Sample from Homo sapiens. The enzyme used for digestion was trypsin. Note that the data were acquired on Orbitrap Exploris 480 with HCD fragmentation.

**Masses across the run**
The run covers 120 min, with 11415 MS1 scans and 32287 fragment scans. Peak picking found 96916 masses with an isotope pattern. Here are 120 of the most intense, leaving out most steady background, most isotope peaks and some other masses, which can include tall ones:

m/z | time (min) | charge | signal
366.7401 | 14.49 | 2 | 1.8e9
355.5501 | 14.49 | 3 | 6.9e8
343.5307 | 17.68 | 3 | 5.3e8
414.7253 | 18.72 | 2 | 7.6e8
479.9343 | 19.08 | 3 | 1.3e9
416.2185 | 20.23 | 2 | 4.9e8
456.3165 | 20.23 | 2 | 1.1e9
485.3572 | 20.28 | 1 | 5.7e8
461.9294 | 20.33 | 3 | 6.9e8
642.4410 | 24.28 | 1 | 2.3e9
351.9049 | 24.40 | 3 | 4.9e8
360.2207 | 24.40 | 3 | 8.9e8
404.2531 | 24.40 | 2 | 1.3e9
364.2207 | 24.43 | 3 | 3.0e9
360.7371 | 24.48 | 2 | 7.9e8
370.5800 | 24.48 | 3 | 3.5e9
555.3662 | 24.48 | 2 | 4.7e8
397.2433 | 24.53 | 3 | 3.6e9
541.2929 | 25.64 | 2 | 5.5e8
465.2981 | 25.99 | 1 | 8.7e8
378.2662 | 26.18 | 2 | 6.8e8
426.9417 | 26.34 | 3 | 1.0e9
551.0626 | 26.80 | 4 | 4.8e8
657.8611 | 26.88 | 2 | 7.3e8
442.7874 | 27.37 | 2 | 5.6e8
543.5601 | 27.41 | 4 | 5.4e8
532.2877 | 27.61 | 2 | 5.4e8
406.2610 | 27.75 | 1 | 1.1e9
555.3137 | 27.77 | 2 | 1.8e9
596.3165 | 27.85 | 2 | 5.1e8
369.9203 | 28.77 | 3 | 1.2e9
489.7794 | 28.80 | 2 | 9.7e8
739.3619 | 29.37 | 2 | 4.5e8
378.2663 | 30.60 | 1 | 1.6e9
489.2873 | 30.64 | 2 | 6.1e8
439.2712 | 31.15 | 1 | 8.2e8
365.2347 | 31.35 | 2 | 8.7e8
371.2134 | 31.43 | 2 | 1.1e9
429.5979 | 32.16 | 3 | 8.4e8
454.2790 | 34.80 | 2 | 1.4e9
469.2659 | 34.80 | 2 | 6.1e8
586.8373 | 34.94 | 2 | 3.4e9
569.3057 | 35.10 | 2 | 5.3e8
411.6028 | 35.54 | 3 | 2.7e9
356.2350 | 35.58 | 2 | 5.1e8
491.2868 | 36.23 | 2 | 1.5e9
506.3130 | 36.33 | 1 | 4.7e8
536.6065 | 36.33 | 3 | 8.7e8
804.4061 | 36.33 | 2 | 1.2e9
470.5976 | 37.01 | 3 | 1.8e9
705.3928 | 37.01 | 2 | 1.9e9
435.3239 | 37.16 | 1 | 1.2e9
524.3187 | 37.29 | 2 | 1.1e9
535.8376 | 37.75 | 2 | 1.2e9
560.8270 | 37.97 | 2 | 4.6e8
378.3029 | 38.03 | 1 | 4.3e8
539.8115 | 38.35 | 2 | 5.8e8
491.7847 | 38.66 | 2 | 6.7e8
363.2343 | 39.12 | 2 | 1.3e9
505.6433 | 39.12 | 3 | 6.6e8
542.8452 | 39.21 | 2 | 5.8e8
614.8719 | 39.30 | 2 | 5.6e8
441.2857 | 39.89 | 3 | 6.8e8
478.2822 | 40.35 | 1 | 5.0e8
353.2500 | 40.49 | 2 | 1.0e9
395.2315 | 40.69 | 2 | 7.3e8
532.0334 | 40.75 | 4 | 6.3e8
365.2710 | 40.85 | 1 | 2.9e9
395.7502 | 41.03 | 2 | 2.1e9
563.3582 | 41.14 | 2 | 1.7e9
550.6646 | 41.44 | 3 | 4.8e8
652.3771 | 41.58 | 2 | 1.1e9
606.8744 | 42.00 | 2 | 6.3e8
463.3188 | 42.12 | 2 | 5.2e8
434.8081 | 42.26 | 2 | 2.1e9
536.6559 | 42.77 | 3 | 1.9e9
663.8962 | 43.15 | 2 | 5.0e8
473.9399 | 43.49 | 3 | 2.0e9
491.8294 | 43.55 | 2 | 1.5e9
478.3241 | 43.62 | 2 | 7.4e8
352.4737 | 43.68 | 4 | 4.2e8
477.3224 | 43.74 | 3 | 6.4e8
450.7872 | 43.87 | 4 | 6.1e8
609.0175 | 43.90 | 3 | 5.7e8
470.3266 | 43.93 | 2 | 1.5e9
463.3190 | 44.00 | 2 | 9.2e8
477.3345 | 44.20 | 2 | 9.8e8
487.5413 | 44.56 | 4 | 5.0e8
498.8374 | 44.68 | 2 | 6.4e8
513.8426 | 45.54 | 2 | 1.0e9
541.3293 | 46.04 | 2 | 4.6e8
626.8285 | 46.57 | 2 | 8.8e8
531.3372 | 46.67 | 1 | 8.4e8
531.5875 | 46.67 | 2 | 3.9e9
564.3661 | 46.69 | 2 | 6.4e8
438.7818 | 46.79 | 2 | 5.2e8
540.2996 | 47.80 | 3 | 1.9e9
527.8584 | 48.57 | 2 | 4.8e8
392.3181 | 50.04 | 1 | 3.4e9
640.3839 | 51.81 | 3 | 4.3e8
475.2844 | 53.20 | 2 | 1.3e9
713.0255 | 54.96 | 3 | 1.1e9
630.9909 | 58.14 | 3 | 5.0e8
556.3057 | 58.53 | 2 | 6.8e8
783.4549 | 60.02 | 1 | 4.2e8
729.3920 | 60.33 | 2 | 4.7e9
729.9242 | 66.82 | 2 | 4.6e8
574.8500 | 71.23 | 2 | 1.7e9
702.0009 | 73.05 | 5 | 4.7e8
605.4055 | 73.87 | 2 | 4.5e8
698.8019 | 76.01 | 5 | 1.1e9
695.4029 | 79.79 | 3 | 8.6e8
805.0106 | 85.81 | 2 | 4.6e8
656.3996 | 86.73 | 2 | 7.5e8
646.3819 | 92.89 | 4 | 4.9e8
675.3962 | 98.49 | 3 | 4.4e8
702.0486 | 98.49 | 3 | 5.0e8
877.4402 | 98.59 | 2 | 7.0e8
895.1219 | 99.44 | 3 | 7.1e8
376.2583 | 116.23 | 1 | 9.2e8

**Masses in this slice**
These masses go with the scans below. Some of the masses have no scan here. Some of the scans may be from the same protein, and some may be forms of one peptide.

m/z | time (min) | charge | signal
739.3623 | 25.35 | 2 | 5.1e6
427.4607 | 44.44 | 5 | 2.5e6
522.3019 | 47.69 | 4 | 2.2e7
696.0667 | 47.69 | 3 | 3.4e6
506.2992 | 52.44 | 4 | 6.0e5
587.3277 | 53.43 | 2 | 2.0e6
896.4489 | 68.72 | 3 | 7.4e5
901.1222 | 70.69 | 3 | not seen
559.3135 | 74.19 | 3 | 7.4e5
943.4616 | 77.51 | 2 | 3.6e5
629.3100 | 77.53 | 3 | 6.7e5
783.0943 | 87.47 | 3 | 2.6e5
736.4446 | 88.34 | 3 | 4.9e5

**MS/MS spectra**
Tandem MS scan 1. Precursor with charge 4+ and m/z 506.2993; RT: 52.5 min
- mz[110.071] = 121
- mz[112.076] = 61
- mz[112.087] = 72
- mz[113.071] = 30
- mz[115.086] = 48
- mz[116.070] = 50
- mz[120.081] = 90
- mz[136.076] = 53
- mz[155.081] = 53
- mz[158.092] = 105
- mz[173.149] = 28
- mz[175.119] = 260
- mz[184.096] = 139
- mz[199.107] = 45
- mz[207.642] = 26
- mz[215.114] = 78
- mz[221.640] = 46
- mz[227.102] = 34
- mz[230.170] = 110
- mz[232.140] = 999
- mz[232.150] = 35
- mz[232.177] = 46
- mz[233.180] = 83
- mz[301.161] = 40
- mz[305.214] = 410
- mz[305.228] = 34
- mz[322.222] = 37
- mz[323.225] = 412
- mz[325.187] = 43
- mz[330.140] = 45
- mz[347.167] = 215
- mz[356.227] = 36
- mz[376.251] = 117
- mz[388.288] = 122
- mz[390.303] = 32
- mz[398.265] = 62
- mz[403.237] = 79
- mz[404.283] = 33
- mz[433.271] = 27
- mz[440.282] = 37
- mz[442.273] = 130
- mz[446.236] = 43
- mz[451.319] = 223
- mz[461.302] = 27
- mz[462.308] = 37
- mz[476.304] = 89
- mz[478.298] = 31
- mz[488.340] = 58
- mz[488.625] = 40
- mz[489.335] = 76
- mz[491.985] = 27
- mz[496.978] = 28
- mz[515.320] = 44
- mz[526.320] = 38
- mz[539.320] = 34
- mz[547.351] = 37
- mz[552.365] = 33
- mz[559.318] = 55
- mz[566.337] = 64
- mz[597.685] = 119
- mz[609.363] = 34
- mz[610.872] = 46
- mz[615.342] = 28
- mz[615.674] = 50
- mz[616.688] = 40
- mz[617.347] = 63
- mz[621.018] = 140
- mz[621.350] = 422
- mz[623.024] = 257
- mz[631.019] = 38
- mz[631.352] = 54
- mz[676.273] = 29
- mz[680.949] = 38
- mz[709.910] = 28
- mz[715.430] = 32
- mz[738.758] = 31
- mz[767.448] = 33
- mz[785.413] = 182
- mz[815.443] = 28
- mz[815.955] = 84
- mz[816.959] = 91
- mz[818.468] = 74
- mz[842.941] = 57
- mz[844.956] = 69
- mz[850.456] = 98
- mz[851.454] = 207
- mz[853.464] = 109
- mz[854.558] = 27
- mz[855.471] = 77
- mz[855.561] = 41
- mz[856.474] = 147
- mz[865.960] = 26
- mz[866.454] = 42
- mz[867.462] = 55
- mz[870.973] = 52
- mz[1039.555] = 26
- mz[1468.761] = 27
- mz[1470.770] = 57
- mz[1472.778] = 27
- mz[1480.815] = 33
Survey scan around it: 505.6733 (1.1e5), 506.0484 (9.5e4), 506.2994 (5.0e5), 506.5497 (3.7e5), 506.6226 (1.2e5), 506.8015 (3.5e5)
Peptide: (tmtpro)-ALC(cam)RK(tmtpro)PELVN(deam)GR (prob. 0.99)
From: C4b-binding protein alpha chain (C4BPA, P04003)
Peak labels:
m/z 175.119: y1+ +R
m/z 232.140: y2+ +G
m/z 347.167: y3+ +N(deam)
m/z 446.236: y4+ +V
m/z 559.318: y5+ +L
m/z 785.413: y7+ +PE
m/z 609.363: y8++ +K(tmtpro)
m/z 376.251: b1+ +(tmtpro)-A
m/z 489.335: b2+ +L
m/z 403.237: b4++ +C(cam)R
m/z 488.625: b7+++ +K(tmtpro)PE
m/z 526.320: b8+++ +L
m/z 597.685: b10+++ +VN(deam)
m/z 616.688: b11+++ +G
m/z 158.092: y1-NH3+
m/z 215.114: y2-NH3+
m/z 330.140: y3-NH3+
m/z 631.352: b3-H2O+
m/z 610.872: b5-NH3++
m/z 112.087: immonium R-NH3
m/z 305.214: tag ion

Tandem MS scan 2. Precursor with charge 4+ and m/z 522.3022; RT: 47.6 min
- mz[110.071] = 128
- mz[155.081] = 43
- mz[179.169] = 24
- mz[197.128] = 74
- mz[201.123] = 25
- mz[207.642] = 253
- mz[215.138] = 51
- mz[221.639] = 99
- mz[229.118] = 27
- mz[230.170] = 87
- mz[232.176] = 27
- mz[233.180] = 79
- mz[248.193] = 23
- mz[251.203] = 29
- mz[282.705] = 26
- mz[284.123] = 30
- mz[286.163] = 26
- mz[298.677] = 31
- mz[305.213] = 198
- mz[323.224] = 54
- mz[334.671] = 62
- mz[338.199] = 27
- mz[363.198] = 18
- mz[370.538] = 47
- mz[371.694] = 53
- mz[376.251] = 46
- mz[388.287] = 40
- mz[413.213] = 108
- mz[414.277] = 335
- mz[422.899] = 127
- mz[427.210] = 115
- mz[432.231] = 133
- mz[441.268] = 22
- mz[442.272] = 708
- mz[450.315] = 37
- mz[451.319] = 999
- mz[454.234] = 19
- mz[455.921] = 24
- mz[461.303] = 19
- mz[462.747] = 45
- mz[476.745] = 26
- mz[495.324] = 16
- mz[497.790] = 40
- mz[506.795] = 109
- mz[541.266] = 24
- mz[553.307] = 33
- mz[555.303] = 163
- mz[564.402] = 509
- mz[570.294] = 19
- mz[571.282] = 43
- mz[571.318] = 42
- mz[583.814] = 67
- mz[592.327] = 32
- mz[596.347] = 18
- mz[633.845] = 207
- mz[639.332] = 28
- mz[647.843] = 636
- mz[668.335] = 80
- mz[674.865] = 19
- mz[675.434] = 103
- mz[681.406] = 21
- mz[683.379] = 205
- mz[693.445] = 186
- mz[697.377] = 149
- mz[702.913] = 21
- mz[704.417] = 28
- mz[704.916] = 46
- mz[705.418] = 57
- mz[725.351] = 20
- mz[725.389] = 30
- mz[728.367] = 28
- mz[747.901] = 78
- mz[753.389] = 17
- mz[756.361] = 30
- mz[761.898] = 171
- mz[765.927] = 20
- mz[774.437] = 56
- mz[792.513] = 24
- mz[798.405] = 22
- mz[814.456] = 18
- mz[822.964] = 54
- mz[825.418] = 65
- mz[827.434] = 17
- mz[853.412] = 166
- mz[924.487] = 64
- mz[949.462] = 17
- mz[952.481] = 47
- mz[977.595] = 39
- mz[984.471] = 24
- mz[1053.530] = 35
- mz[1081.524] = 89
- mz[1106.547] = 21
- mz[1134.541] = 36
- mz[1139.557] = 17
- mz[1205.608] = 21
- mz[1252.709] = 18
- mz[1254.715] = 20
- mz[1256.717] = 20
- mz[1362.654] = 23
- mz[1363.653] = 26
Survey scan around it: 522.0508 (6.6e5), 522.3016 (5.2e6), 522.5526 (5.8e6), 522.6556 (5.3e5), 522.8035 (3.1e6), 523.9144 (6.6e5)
Peptide: (tmtpro)-HPGELRN(deam)GQVEIK(tmtpro) (prob. 0.99)
From: C4b-binding protein alpha chain (C4BPA, P04003)
Peak labels:
m/z 451.319: y1+ +K(tmtpro)
m/z 564.402: y2+ +I
m/z 282.705: y2++
m/z 693.445: y3+ +E
m/z 792.513: y4+ +V
m/z 977.595: y6+ +GQ
m/z 681.406: y9++ +LRN(deam)
m/z 774.437: y11++ +GE
m/z 822.964: y12++ +P
m/z 442.272: b1+ +(tmtpro)-H
m/z 221.639: b1++
m/z 596.347: b3+ +PG
m/z 298.677: b3++
m/z 725.389: b4+ +E
m/z 363.198: b4++
m/z 497.790: b6++ +LR
m/z 555.303: b7++ +N(deam)
m/z 370.538: b7+++
m/z 583.814: b8++ +G
m/z 647.843: b9++ +Q
m/z 432.231: b9+++
m/z 697.377: b10++ +V
m/z 761.898: b11++ +E
m/z 675.434: y3-H2O+
m/z 765.927: y11-NH3++
m/z 814.456: y12-NH3++
m/z 639.332: b9-NH3++
m/z 753.389: b11-NH3++
m/z 414.277: a1+
m/z 155.081: internal-PG
m/z 201.123: internal-VE-CO
m/z 229.118: internal-VE
m/z 284.123: internal-PGE
m/z 553.307: internal-PGELR
m/z 668.335: internal-PGELRN(deam)
m/z 110.071: immonium H
m/z 305.213: tag ion

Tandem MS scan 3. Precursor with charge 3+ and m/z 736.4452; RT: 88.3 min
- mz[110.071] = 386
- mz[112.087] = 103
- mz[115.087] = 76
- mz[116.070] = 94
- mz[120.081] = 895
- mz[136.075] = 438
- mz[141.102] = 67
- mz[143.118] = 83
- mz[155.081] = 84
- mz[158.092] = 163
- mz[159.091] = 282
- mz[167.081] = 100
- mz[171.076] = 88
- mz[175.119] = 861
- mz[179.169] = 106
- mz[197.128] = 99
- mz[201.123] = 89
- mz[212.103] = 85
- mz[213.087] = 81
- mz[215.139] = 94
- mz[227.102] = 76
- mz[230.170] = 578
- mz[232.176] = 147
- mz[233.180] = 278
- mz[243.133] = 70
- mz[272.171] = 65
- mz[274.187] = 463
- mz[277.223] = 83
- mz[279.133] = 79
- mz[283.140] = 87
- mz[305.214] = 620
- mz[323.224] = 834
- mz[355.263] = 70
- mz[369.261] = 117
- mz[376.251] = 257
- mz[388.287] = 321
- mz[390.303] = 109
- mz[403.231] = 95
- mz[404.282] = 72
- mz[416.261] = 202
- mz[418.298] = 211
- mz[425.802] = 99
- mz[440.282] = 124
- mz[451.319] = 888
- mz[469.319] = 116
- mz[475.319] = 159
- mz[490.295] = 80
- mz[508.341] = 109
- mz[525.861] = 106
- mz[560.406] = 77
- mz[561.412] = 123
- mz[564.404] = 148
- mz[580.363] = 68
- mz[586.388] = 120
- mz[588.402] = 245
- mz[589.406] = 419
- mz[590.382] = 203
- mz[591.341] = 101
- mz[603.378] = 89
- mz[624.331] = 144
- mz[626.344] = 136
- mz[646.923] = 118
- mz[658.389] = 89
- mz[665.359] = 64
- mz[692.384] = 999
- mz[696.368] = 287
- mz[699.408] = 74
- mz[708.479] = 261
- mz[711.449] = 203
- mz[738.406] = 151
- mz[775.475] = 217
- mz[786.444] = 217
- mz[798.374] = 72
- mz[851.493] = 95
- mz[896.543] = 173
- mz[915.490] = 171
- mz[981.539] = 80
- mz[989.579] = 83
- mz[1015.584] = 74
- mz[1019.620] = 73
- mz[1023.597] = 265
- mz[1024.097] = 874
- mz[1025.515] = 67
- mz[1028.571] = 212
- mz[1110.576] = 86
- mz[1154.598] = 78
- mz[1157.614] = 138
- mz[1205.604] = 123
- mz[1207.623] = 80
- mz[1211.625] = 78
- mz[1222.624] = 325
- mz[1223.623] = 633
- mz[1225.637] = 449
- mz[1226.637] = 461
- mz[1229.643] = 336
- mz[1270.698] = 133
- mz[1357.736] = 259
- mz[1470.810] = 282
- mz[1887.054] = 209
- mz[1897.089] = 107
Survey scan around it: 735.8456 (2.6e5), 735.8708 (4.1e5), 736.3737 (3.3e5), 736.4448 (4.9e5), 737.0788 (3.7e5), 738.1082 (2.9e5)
Peptide: (tmtpro)-K(tmtpro)LSLEIEQLELQR (prob. 0.99)
From: C4b-binding protein alpha chain (C4BPA, P04003)
Peak labels:
m/z 175.119: y1+ +R
m/z 416.261: y3+ +LQ
m/z 658.389: y5+ +LE
m/z 786.444: y6+ +Q
m/z 915.490: y7+ +E
m/z 1028.571: y8+ +I
m/z 1157.614: y9+ +E
m/z 1270.698: y10+ +L
m/z 1357.736: y11+ +S
m/z 1470.810: y12+ +L
m/z 369.261: b1++ +(tmtpro)-K(tmtpro)
m/z 425.802: b2++ +L
m/z 469.319: b3++ +S
m/z 525.861: b4++ +L
m/z 590.382: b5++ +E
m/z 646.923: b6++ +I
m/z 711.449: b7++ +E
m/z 775.475: b8++ +Q
m/z 896.543: b10++ +LE
m/z 158.092: y1-NH3+
m/z 112.087: immonium R-NH3
m/z 305.214: tag ion

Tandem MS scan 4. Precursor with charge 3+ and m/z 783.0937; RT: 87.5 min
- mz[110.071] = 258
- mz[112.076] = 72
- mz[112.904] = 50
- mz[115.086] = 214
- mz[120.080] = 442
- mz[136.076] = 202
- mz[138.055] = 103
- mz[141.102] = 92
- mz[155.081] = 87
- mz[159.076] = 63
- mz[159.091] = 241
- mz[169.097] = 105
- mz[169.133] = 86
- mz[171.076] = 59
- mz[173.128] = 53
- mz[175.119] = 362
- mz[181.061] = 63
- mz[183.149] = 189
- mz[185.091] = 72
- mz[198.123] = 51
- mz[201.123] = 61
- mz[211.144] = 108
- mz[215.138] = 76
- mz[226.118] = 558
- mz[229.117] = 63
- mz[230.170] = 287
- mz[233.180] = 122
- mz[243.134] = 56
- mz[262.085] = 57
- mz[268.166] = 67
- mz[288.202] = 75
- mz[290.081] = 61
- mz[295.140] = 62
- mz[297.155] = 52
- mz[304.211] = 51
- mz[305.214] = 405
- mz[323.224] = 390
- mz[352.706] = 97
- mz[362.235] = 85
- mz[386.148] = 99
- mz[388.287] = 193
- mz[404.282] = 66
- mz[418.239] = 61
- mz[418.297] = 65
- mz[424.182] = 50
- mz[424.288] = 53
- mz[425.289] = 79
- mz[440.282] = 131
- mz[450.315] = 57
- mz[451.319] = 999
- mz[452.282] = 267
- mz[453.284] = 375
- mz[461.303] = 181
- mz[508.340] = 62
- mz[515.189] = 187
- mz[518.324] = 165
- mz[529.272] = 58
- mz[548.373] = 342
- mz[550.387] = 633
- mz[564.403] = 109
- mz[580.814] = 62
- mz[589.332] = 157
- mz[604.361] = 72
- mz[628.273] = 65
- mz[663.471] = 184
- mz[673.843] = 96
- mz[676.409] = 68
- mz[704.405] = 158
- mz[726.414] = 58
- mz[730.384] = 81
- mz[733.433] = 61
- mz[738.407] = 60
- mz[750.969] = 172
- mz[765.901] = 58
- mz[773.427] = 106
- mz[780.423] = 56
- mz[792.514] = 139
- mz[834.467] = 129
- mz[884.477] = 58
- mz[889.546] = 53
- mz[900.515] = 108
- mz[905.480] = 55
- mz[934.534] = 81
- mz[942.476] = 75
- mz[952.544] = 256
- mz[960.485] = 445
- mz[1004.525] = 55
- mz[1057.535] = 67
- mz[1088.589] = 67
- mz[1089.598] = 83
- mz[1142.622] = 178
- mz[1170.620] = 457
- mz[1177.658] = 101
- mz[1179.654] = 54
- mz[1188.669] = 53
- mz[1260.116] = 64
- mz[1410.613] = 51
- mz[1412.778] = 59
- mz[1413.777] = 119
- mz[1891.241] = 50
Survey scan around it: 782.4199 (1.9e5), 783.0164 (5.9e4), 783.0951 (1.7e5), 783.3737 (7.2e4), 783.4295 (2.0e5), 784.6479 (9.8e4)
Peptide: no reliable match

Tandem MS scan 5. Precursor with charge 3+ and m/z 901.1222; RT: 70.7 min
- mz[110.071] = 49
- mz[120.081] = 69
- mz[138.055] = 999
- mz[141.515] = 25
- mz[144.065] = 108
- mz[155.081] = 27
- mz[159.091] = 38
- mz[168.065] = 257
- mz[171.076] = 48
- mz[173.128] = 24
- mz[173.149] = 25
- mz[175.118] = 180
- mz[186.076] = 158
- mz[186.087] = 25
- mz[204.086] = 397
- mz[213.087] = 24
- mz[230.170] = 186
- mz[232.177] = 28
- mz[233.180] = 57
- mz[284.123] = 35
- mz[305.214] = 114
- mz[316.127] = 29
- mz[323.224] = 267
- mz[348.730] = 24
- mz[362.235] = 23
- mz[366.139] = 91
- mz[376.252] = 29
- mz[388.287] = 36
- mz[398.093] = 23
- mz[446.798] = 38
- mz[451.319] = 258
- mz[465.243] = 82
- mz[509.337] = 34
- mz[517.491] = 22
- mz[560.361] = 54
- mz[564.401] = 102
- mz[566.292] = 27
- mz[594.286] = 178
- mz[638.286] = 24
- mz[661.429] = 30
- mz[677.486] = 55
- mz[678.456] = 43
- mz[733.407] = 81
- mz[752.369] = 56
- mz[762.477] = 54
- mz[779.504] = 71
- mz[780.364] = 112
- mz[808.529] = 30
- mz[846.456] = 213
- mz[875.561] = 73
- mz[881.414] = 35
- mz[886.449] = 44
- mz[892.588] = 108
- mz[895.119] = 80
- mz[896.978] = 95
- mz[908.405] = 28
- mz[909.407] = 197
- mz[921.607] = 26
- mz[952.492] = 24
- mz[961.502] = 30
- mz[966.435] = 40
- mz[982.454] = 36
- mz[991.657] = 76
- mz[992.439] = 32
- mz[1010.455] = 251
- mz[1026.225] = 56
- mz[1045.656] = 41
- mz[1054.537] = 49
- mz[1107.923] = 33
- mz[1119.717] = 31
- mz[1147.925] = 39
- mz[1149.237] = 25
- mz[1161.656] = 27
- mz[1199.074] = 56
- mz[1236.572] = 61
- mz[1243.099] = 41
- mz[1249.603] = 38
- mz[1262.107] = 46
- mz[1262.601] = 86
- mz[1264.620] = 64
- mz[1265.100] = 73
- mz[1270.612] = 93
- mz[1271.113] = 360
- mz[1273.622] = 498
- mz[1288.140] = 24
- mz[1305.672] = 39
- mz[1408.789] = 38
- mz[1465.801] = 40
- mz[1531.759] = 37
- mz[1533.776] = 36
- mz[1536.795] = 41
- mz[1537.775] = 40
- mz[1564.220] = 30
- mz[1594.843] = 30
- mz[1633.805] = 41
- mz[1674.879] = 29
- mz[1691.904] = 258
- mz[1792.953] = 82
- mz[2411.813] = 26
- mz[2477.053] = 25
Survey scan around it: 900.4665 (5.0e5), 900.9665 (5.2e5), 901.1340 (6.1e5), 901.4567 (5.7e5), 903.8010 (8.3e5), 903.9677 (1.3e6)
Peptide: (tmtpro)-C(cam)EWETPEGC(cam)EQVLTGK(tmtpro)R(me) (prob. 0.50) or other (prob. 0.50)
From: C4b-binding protein alpha chain (C4BPA, P04003), if the peptide is right
Peak labels:
m/z 678.456: y3+ +GK(tmtpro)R(me)
m/z 779.504: y4+ +T
m/z 892.588: y5+ +L
m/z 446.798: y5++
m/z 991.657: y6+ +V
m/z 1119.717: y7+ +Q
m/z 560.361: y7++
m/z 1408.789: y9+ +C(cam)E
m/z 1465.801: y10+ +G
m/z 733.407: y10++
m/z 1594.843: y11+ +E
m/z 1691.904: y12+ +P
m/z 846.456: y12++
m/z 1792.953: y13+ +T
m/z 896.978: y13++
m/z 961.502: y14++ +E
m/z 1054.537: y15++ +W
m/z 465.243: b1+ +(tmtpro)-C(cam)
m/z 594.286: b2+ +E
m/z 780.364: b3+ +W
m/z 909.407: b4+ +E
m/z 1010.455: b5+ +T
m/z 661.429: y3-NH3+
m/z 762.477: y4-NH3+
m/z 875.561: y5-NH3+
m/z 1674.879: y12-NH3+
m/z 952.492: y14-H2O++
m/z 992.439: b5-H2O+
m/z 566.292: a2+
m/z 752.369: a3+
m/z 881.414: a4+
m/z 982.454: a5+
m/z 895.119: p-H2O+++
m/z 284.123: internal-PEG
m/z 159.091: immonium W
m/z 305.214: tag ion

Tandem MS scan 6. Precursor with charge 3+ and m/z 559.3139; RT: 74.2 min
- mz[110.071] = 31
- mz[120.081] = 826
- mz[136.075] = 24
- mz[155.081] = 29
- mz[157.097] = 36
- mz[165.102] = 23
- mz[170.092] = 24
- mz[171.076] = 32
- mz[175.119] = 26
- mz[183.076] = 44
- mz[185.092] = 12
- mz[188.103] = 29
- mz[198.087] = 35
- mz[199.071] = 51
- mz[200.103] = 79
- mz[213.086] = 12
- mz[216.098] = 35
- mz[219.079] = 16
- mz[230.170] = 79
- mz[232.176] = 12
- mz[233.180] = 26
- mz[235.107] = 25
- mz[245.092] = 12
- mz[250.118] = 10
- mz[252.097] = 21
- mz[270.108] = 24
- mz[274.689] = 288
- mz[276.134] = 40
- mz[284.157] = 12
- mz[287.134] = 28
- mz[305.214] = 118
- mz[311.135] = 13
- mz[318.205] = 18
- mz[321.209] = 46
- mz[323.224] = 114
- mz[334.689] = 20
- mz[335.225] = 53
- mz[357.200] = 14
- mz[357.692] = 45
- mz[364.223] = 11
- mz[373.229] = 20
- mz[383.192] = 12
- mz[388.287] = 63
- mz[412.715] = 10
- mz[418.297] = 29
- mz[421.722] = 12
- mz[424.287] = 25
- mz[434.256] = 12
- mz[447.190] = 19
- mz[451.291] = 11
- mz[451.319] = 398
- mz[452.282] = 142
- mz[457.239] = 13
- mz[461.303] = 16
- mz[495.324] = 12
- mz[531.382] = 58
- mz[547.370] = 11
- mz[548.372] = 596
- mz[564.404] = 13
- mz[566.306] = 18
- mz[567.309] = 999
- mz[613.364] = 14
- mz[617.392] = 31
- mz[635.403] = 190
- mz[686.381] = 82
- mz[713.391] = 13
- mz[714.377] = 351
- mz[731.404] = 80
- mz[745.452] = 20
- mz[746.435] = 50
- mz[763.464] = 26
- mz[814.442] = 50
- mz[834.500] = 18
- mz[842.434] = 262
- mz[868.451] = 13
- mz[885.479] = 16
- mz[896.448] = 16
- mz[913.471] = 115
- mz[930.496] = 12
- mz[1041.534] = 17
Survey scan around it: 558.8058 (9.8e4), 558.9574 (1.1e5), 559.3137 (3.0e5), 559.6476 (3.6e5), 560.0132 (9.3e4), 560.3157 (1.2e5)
Peptide: (tmtpro)-FDFQAQSPK(tmtpro) (prob. 0.99)
From: Vinexin (SORBS3, O60504)
Peak labels:
m/z 451.319: y1+ +K(tmtpro)
m/z 548.372: y2+ +P
m/z 274.689: y2++
m/z 635.403: y3+ +S
m/z 318.205: y3++
m/z 763.464: y4+ +Q
m/z 834.500: y5+ +A
m/z 452.282: b1+ +(tmtpro)-F
m/z 567.309: b2+ +D
m/z 714.377: b3+ +F
m/z 842.434: b4+ +Q
m/z 913.471: b5+ +A
m/z 1041.534: b6+ +Q
m/z 617.392: y3-H2O+
m/z 745.452: y4-H2O+
m/z 746.435: y4-NH3+
m/z 373.229: y4-H2O++
m/z 896.448: b5-NH3+
m/z 424.287: a1+
m/z 686.381: a3+
m/z 814.442: a4+
m/z 885.479: a5+
m/z 157.097: internal-SP-CO
m/z 185.092: internal-SP
m/z 188.103: internal-QS-CO
m/z 198.087: internal-QS-H2O
m/z 200.103: internal-QA
m/z 216.098: internal-QS
m/z 276.134: internal-FQ
m/z 287.134: internal-AQS
m/z 120.081: immonium F
m/z 305.214: tag ion

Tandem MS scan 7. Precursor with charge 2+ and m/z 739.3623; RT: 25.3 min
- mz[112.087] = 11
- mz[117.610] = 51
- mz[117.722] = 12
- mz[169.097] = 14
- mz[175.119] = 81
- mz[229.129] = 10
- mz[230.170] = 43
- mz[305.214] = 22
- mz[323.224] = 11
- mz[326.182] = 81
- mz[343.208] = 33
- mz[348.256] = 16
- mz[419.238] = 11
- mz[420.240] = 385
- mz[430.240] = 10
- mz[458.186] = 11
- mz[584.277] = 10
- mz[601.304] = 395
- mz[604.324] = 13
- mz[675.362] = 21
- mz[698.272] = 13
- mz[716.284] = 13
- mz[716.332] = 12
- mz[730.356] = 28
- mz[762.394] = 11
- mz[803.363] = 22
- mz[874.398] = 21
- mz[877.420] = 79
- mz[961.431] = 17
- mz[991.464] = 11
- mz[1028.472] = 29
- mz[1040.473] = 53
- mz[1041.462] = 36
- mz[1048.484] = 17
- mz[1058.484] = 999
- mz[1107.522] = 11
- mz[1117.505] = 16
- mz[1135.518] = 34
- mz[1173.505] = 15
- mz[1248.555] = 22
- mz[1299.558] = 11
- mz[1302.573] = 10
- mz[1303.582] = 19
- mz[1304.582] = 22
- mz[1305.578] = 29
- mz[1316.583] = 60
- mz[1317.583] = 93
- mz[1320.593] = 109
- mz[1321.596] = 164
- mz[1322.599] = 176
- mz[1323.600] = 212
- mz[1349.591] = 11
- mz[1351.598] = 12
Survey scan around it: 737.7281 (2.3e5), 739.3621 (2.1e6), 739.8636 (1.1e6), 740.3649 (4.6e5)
Peptide: (tmtpro)-DPSASN(deam)GGGSPAR (prob. 0.99)
From: Vinexin (SORBS3, O60504)
Peak labels:
m/z 175.119: y1+ +R
m/z 343.208: y3+ +PA
m/z 430.240: y4+ +S
m/z 601.304: y7+ +GGG
m/z 716.332: y8+ +N(deam)
m/z 803.363: y9+ +S
m/z 874.398: y10+ +A
m/z 961.431: y11+ +S
m/z 1058.484: y12+ +P
m/z 420.240: b1+ +(tmtpro)-D
m/z 604.324: b3+ +PS
m/z 675.362: b4+ +A
m/z 762.394: b5+ +S
m/z 877.420: b6+ +N(deam)
m/z 991.464: b8+ +GG
m/z 1048.484: b9+ +G
m/z 1135.518: b10+ +S
m/z 229.129: y2-NH3+
m/z 326.182: y3-NH3+
m/z 584.277: y7-NH3+
m/z 1040.473: y12-H2O+
m/z 1041.462: y12-NH3+
m/z 1117.505: b10-H2O+
m/z 1107.522: a10+
m/z 730.356: p-H2O++
m/z 169.097: internal-PA
m/z 458.186: internal-PSASN(deam)
m/z 112.087: immonium R-NH3
m/z 305.214: tag ion

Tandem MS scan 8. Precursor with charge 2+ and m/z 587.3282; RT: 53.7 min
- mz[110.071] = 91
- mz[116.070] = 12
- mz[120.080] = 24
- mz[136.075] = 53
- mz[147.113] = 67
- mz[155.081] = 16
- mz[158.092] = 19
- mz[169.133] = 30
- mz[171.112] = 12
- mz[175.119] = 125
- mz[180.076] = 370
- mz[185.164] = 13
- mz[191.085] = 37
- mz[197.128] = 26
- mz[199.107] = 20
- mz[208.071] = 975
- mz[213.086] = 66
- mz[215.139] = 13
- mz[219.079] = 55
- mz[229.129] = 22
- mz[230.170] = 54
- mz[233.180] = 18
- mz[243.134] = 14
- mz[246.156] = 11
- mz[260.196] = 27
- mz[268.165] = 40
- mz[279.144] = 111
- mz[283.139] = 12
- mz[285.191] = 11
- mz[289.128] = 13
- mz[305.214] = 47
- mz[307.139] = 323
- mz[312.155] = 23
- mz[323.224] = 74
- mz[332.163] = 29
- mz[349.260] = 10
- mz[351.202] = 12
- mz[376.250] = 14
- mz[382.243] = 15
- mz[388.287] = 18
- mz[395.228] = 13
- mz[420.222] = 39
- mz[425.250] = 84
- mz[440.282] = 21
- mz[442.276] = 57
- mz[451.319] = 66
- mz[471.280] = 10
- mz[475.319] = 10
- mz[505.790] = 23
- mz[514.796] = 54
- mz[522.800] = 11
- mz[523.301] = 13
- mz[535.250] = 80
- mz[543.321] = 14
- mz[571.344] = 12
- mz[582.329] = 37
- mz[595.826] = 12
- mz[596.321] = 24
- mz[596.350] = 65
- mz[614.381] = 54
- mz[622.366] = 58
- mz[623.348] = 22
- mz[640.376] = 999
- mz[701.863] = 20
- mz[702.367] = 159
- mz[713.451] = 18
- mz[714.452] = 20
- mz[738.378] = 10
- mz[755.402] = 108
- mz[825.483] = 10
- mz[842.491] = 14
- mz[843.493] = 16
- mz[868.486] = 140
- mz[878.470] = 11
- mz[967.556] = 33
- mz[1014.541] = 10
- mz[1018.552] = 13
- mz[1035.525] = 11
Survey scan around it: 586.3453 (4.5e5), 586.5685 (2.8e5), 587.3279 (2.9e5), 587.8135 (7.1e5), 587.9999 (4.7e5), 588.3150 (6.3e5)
Peptide: M(ox)ALEVYK(tmtpro) (prob. 0.65) or other (prob. 0.35)
From: C4b-binding protein alpha chain (C4BPA, P04003), if the peptide is right
Peak labels:
m/z 451.319: y1+ +K(tmtpro)
m/z 614.381: y2+ +Y
m/z 713.451: y3+ +V
m/z 842.491: y4+ +E
m/z 219.079: b2+ +M(ox)A
m/z 332.163: b3+ +L
m/z 155.081: b2-CH4SO+
m/z 268.165: b3-CH4SO+
m/z 191.085: a2+
m/z 136.075: immonium Y
m/z 305.214: tag ion

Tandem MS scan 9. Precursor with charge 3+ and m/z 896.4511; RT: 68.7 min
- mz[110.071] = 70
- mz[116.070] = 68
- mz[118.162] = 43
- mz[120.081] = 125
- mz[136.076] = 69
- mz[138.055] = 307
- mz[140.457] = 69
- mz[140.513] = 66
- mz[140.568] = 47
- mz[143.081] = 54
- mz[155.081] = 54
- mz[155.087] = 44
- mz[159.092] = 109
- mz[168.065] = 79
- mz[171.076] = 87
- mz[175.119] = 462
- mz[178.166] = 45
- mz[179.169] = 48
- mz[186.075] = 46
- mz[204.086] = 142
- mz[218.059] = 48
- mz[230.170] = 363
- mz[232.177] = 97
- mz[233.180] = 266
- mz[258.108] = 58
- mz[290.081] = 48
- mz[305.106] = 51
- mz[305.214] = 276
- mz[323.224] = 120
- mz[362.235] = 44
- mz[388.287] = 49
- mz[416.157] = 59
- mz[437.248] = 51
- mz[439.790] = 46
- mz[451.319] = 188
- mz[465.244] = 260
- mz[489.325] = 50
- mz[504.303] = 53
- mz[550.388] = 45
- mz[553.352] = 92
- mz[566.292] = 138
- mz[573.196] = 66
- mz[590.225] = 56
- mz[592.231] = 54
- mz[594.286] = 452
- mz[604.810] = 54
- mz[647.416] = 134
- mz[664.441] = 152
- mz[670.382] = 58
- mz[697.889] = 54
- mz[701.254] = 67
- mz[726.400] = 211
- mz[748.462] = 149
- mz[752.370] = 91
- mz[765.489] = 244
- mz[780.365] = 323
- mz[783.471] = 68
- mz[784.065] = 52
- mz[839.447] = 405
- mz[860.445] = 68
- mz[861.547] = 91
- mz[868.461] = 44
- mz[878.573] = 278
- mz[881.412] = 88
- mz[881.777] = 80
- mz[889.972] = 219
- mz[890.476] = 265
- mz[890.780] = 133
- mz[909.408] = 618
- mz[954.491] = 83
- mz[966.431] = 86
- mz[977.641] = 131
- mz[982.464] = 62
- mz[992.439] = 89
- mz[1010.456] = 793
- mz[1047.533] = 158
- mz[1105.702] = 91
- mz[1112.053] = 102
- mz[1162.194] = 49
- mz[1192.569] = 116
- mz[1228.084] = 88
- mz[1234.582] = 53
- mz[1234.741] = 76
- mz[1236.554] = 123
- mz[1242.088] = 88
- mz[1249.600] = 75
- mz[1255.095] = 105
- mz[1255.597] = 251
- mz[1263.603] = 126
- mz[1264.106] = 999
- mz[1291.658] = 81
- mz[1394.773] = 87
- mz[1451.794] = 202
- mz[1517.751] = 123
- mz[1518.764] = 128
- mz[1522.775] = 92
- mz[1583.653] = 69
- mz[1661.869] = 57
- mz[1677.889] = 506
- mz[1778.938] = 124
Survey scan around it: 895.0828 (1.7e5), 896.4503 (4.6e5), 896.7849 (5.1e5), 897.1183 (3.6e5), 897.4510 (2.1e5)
Peptide: (tmtpro)-C(cam)EWETPEGC(cam)EQVLTGK(tmtpro)R (prob. 0.99)
From: C4b-binding protein alpha chain (C4BPA, P04003)
Peak labels:
m/z 175.119: y1+ +R
m/z 664.441: y3+ +GK(tmtpro)
m/z 765.489: y4+ +T
m/z 878.573: y5+ +L
m/z 439.790: y5++
m/z 977.641: y6+ +V
m/z 489.325: y6++
m/z 1105.702: y7+ +Q
m/z 553.352: y7++
m/z 1234.741: y8+ +E
m/z 1394.773: y9+ +C(cam)
m/z 697.889: y9++
m/z 1451.794: y10+ +G
m/z 726.400: y10++
m/z 1677.889: y12+ +PE
m/z 839.447: y12++
m/z 1778.938: y13+ +T
m/z 889.972: y13++
m/z 954.491: y14++ +E
m/z 1047.533: y15++ +W
m/z 1112.053: y16++ +E
m/z 465.244: b1+ +(tmtpro)-C(cam)
m/z 594.286: b2+ +E
m/z 780.365: b3+ +W
m/z 909.408: b4+ +E
m/z 1010.456: b5+ +T
m/z 1236.554: b7+ +PE
m/z 647.416: y3-NH3+
m/z 748.462: y4-NH3+
m/z 861.547: y5-NH3+
m/z 992.439: b5-H2O+
m/z 437.248: a1+
m/z 566.292: a2+
m/z 752.370: a3+
m/z 881.412: a4+
m/z 982.464: a5+
m/z 890.780: p-NH3+++
m/z 218.059: internal-GC(cam)
m/z 258.108: internal-EQ
m/z 290.081: internal-C(cam)E
m/z 573.196: internal-PEGC(cam)E
m/z 701.254: internal-PEGC(cam)EQ
m/z 159.092: immonium W
m/z 305.214: tag ion
m/z 890.476: y13++ M+1

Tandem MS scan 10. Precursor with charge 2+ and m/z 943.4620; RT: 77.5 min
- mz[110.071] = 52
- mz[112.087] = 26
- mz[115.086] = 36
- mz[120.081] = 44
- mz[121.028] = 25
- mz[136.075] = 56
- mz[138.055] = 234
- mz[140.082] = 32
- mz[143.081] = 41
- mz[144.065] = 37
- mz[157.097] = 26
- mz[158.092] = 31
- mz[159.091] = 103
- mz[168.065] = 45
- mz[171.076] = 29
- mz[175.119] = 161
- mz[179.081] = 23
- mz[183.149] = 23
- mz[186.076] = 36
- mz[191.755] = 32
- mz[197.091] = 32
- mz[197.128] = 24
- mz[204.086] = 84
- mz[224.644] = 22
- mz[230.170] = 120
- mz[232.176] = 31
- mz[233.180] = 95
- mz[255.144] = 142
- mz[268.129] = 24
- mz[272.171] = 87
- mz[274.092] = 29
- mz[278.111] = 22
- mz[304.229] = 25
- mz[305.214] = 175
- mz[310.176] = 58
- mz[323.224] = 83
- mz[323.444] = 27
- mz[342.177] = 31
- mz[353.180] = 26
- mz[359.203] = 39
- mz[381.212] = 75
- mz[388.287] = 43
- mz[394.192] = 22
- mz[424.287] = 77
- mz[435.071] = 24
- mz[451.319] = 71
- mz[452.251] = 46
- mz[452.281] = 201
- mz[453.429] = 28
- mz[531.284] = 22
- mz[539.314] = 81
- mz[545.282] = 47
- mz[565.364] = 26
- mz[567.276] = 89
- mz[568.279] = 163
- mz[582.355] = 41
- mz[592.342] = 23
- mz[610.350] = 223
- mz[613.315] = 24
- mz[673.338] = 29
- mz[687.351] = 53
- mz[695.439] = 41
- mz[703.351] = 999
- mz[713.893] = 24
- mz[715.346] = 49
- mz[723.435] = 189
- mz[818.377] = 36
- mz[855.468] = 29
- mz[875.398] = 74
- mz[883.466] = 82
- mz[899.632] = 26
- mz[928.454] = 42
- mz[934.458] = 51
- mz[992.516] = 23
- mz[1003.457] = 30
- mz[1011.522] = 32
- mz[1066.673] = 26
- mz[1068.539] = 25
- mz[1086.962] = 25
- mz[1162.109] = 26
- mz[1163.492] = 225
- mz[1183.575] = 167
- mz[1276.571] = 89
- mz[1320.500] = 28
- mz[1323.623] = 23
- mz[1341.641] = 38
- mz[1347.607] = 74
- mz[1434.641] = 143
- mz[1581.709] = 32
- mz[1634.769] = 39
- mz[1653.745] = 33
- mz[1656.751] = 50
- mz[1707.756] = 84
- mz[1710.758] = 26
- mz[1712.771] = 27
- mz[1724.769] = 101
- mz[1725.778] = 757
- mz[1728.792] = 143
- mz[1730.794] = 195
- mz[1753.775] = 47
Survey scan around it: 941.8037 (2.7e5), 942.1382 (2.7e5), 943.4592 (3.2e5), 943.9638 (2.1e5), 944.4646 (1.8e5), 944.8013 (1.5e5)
Peptide: (tmtpro)-FSAIC(cam)QGDGTWSPR (prob. 0.99)
From: C4b-binding protein alpha chain (C4BPA, P04003)
Peak labels:
m/z 175.119: y1+ +R
m/z 272.171: y2+ +P
m/z 359.203: y3+ +S
m/z 545.282: y4+ +W
m/z 703.351: y6+ +GT
m/z 818.377: y7+ +D
m/z 875.398: y8+ +G
m/z 1003.457: y9+ +Q
m/z 1163.492: y10+ +C(cam)
m/z 1276.571: y11+ +I
m/z 1347.607: y12+ +A
m/z 1434.641: y13+ +S
m/z 452.281: b1+ +(tmtpro)-F
m/z 539.314: b2+ +S
m/z 610.350: b3+ +A
m/z 723.435: b4+ +I
m/z 883.466: b5+ +C(cam)
m/z 1011.522: b6+ +Q
m/z 1068.539: b7+ +G
m/z 1183.575: b8+ +D
m/z 1341.641: b10+ +GT
m/z 158.092: y1-NH3+
m/z 255.144: y2-NH3+
m/z 342.177: y3-NH3+
m/z 592.342: b3-H2O+
m/z 1323.623: b10-H2O+
m/z 424.287: a1+
m/z 582.355: a3+
m/z 695.439: a4+
m/z 855.468: a5+
m/z 934.458: p-H2O++
m/z 112.087: immonium R-NH3
m/z 120.081: immonium F
m/z 159.091: immonium W
m/z 305.214: tag ion

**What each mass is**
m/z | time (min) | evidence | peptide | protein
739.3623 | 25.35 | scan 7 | (tmtpro)-DPSASN(deam)GGGSPAR | SORBS3
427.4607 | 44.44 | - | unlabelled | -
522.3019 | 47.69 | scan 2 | (tmtpro)-HPGELRN(deam)GQVEIK(tmtpro) | C4BPA
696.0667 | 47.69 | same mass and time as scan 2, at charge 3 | (tmtpro)-HPGELRN(deam)GQVEIK(tmtpro) | C4BPA
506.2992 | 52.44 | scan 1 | (tmtpro)-ALC(cam)RK(tmtpro)PELVN(deam)GR | C4BPA
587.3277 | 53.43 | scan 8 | M(ox)ALEVYK(tmtpro) (uncertain) | C4BPA, if the peptide is right
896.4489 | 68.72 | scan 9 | (tmtpro)-C(cam)EWETPEGC(cam)EQVLTGK(tmtpro)R | C4BPA
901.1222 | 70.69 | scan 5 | (tmtpro)-C(cam)EWETPEGC(cam)EQVLTGK(tmtpro)R(me) (uncertain) | C4BPA, if the peptide is right
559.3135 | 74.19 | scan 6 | (tmtpro)-FDFQAQSPK(tmtpro) | SORBS3
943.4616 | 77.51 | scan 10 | (tmtpro)-FSAIC(cam)QGDGTWSPR | C4BPA
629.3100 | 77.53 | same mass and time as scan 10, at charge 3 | (tmtpro)-FSAIC(cam)QGDGTWSPR | C4BPA
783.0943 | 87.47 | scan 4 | unlabelled | -
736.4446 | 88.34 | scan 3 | (tmtpro)-K(tmtpro)LSLEIEQLELQR | C4BPA

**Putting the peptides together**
- Scans 1, 2, 3, 9 and 10: 5 peptides of C4b-binding protein alpha chain (C4BPA, P04003). These scans cover residues 115-127, 405-418, 482-493, 538-554 and 573-585 of its 597 residues. Scans 5 and 8 may belong here too.
- Scans 6 and 7: 2 peptides of Vinexin (SORBS3, O60504). These scans cover residues 364-376 and 389-397 of its 671 residues.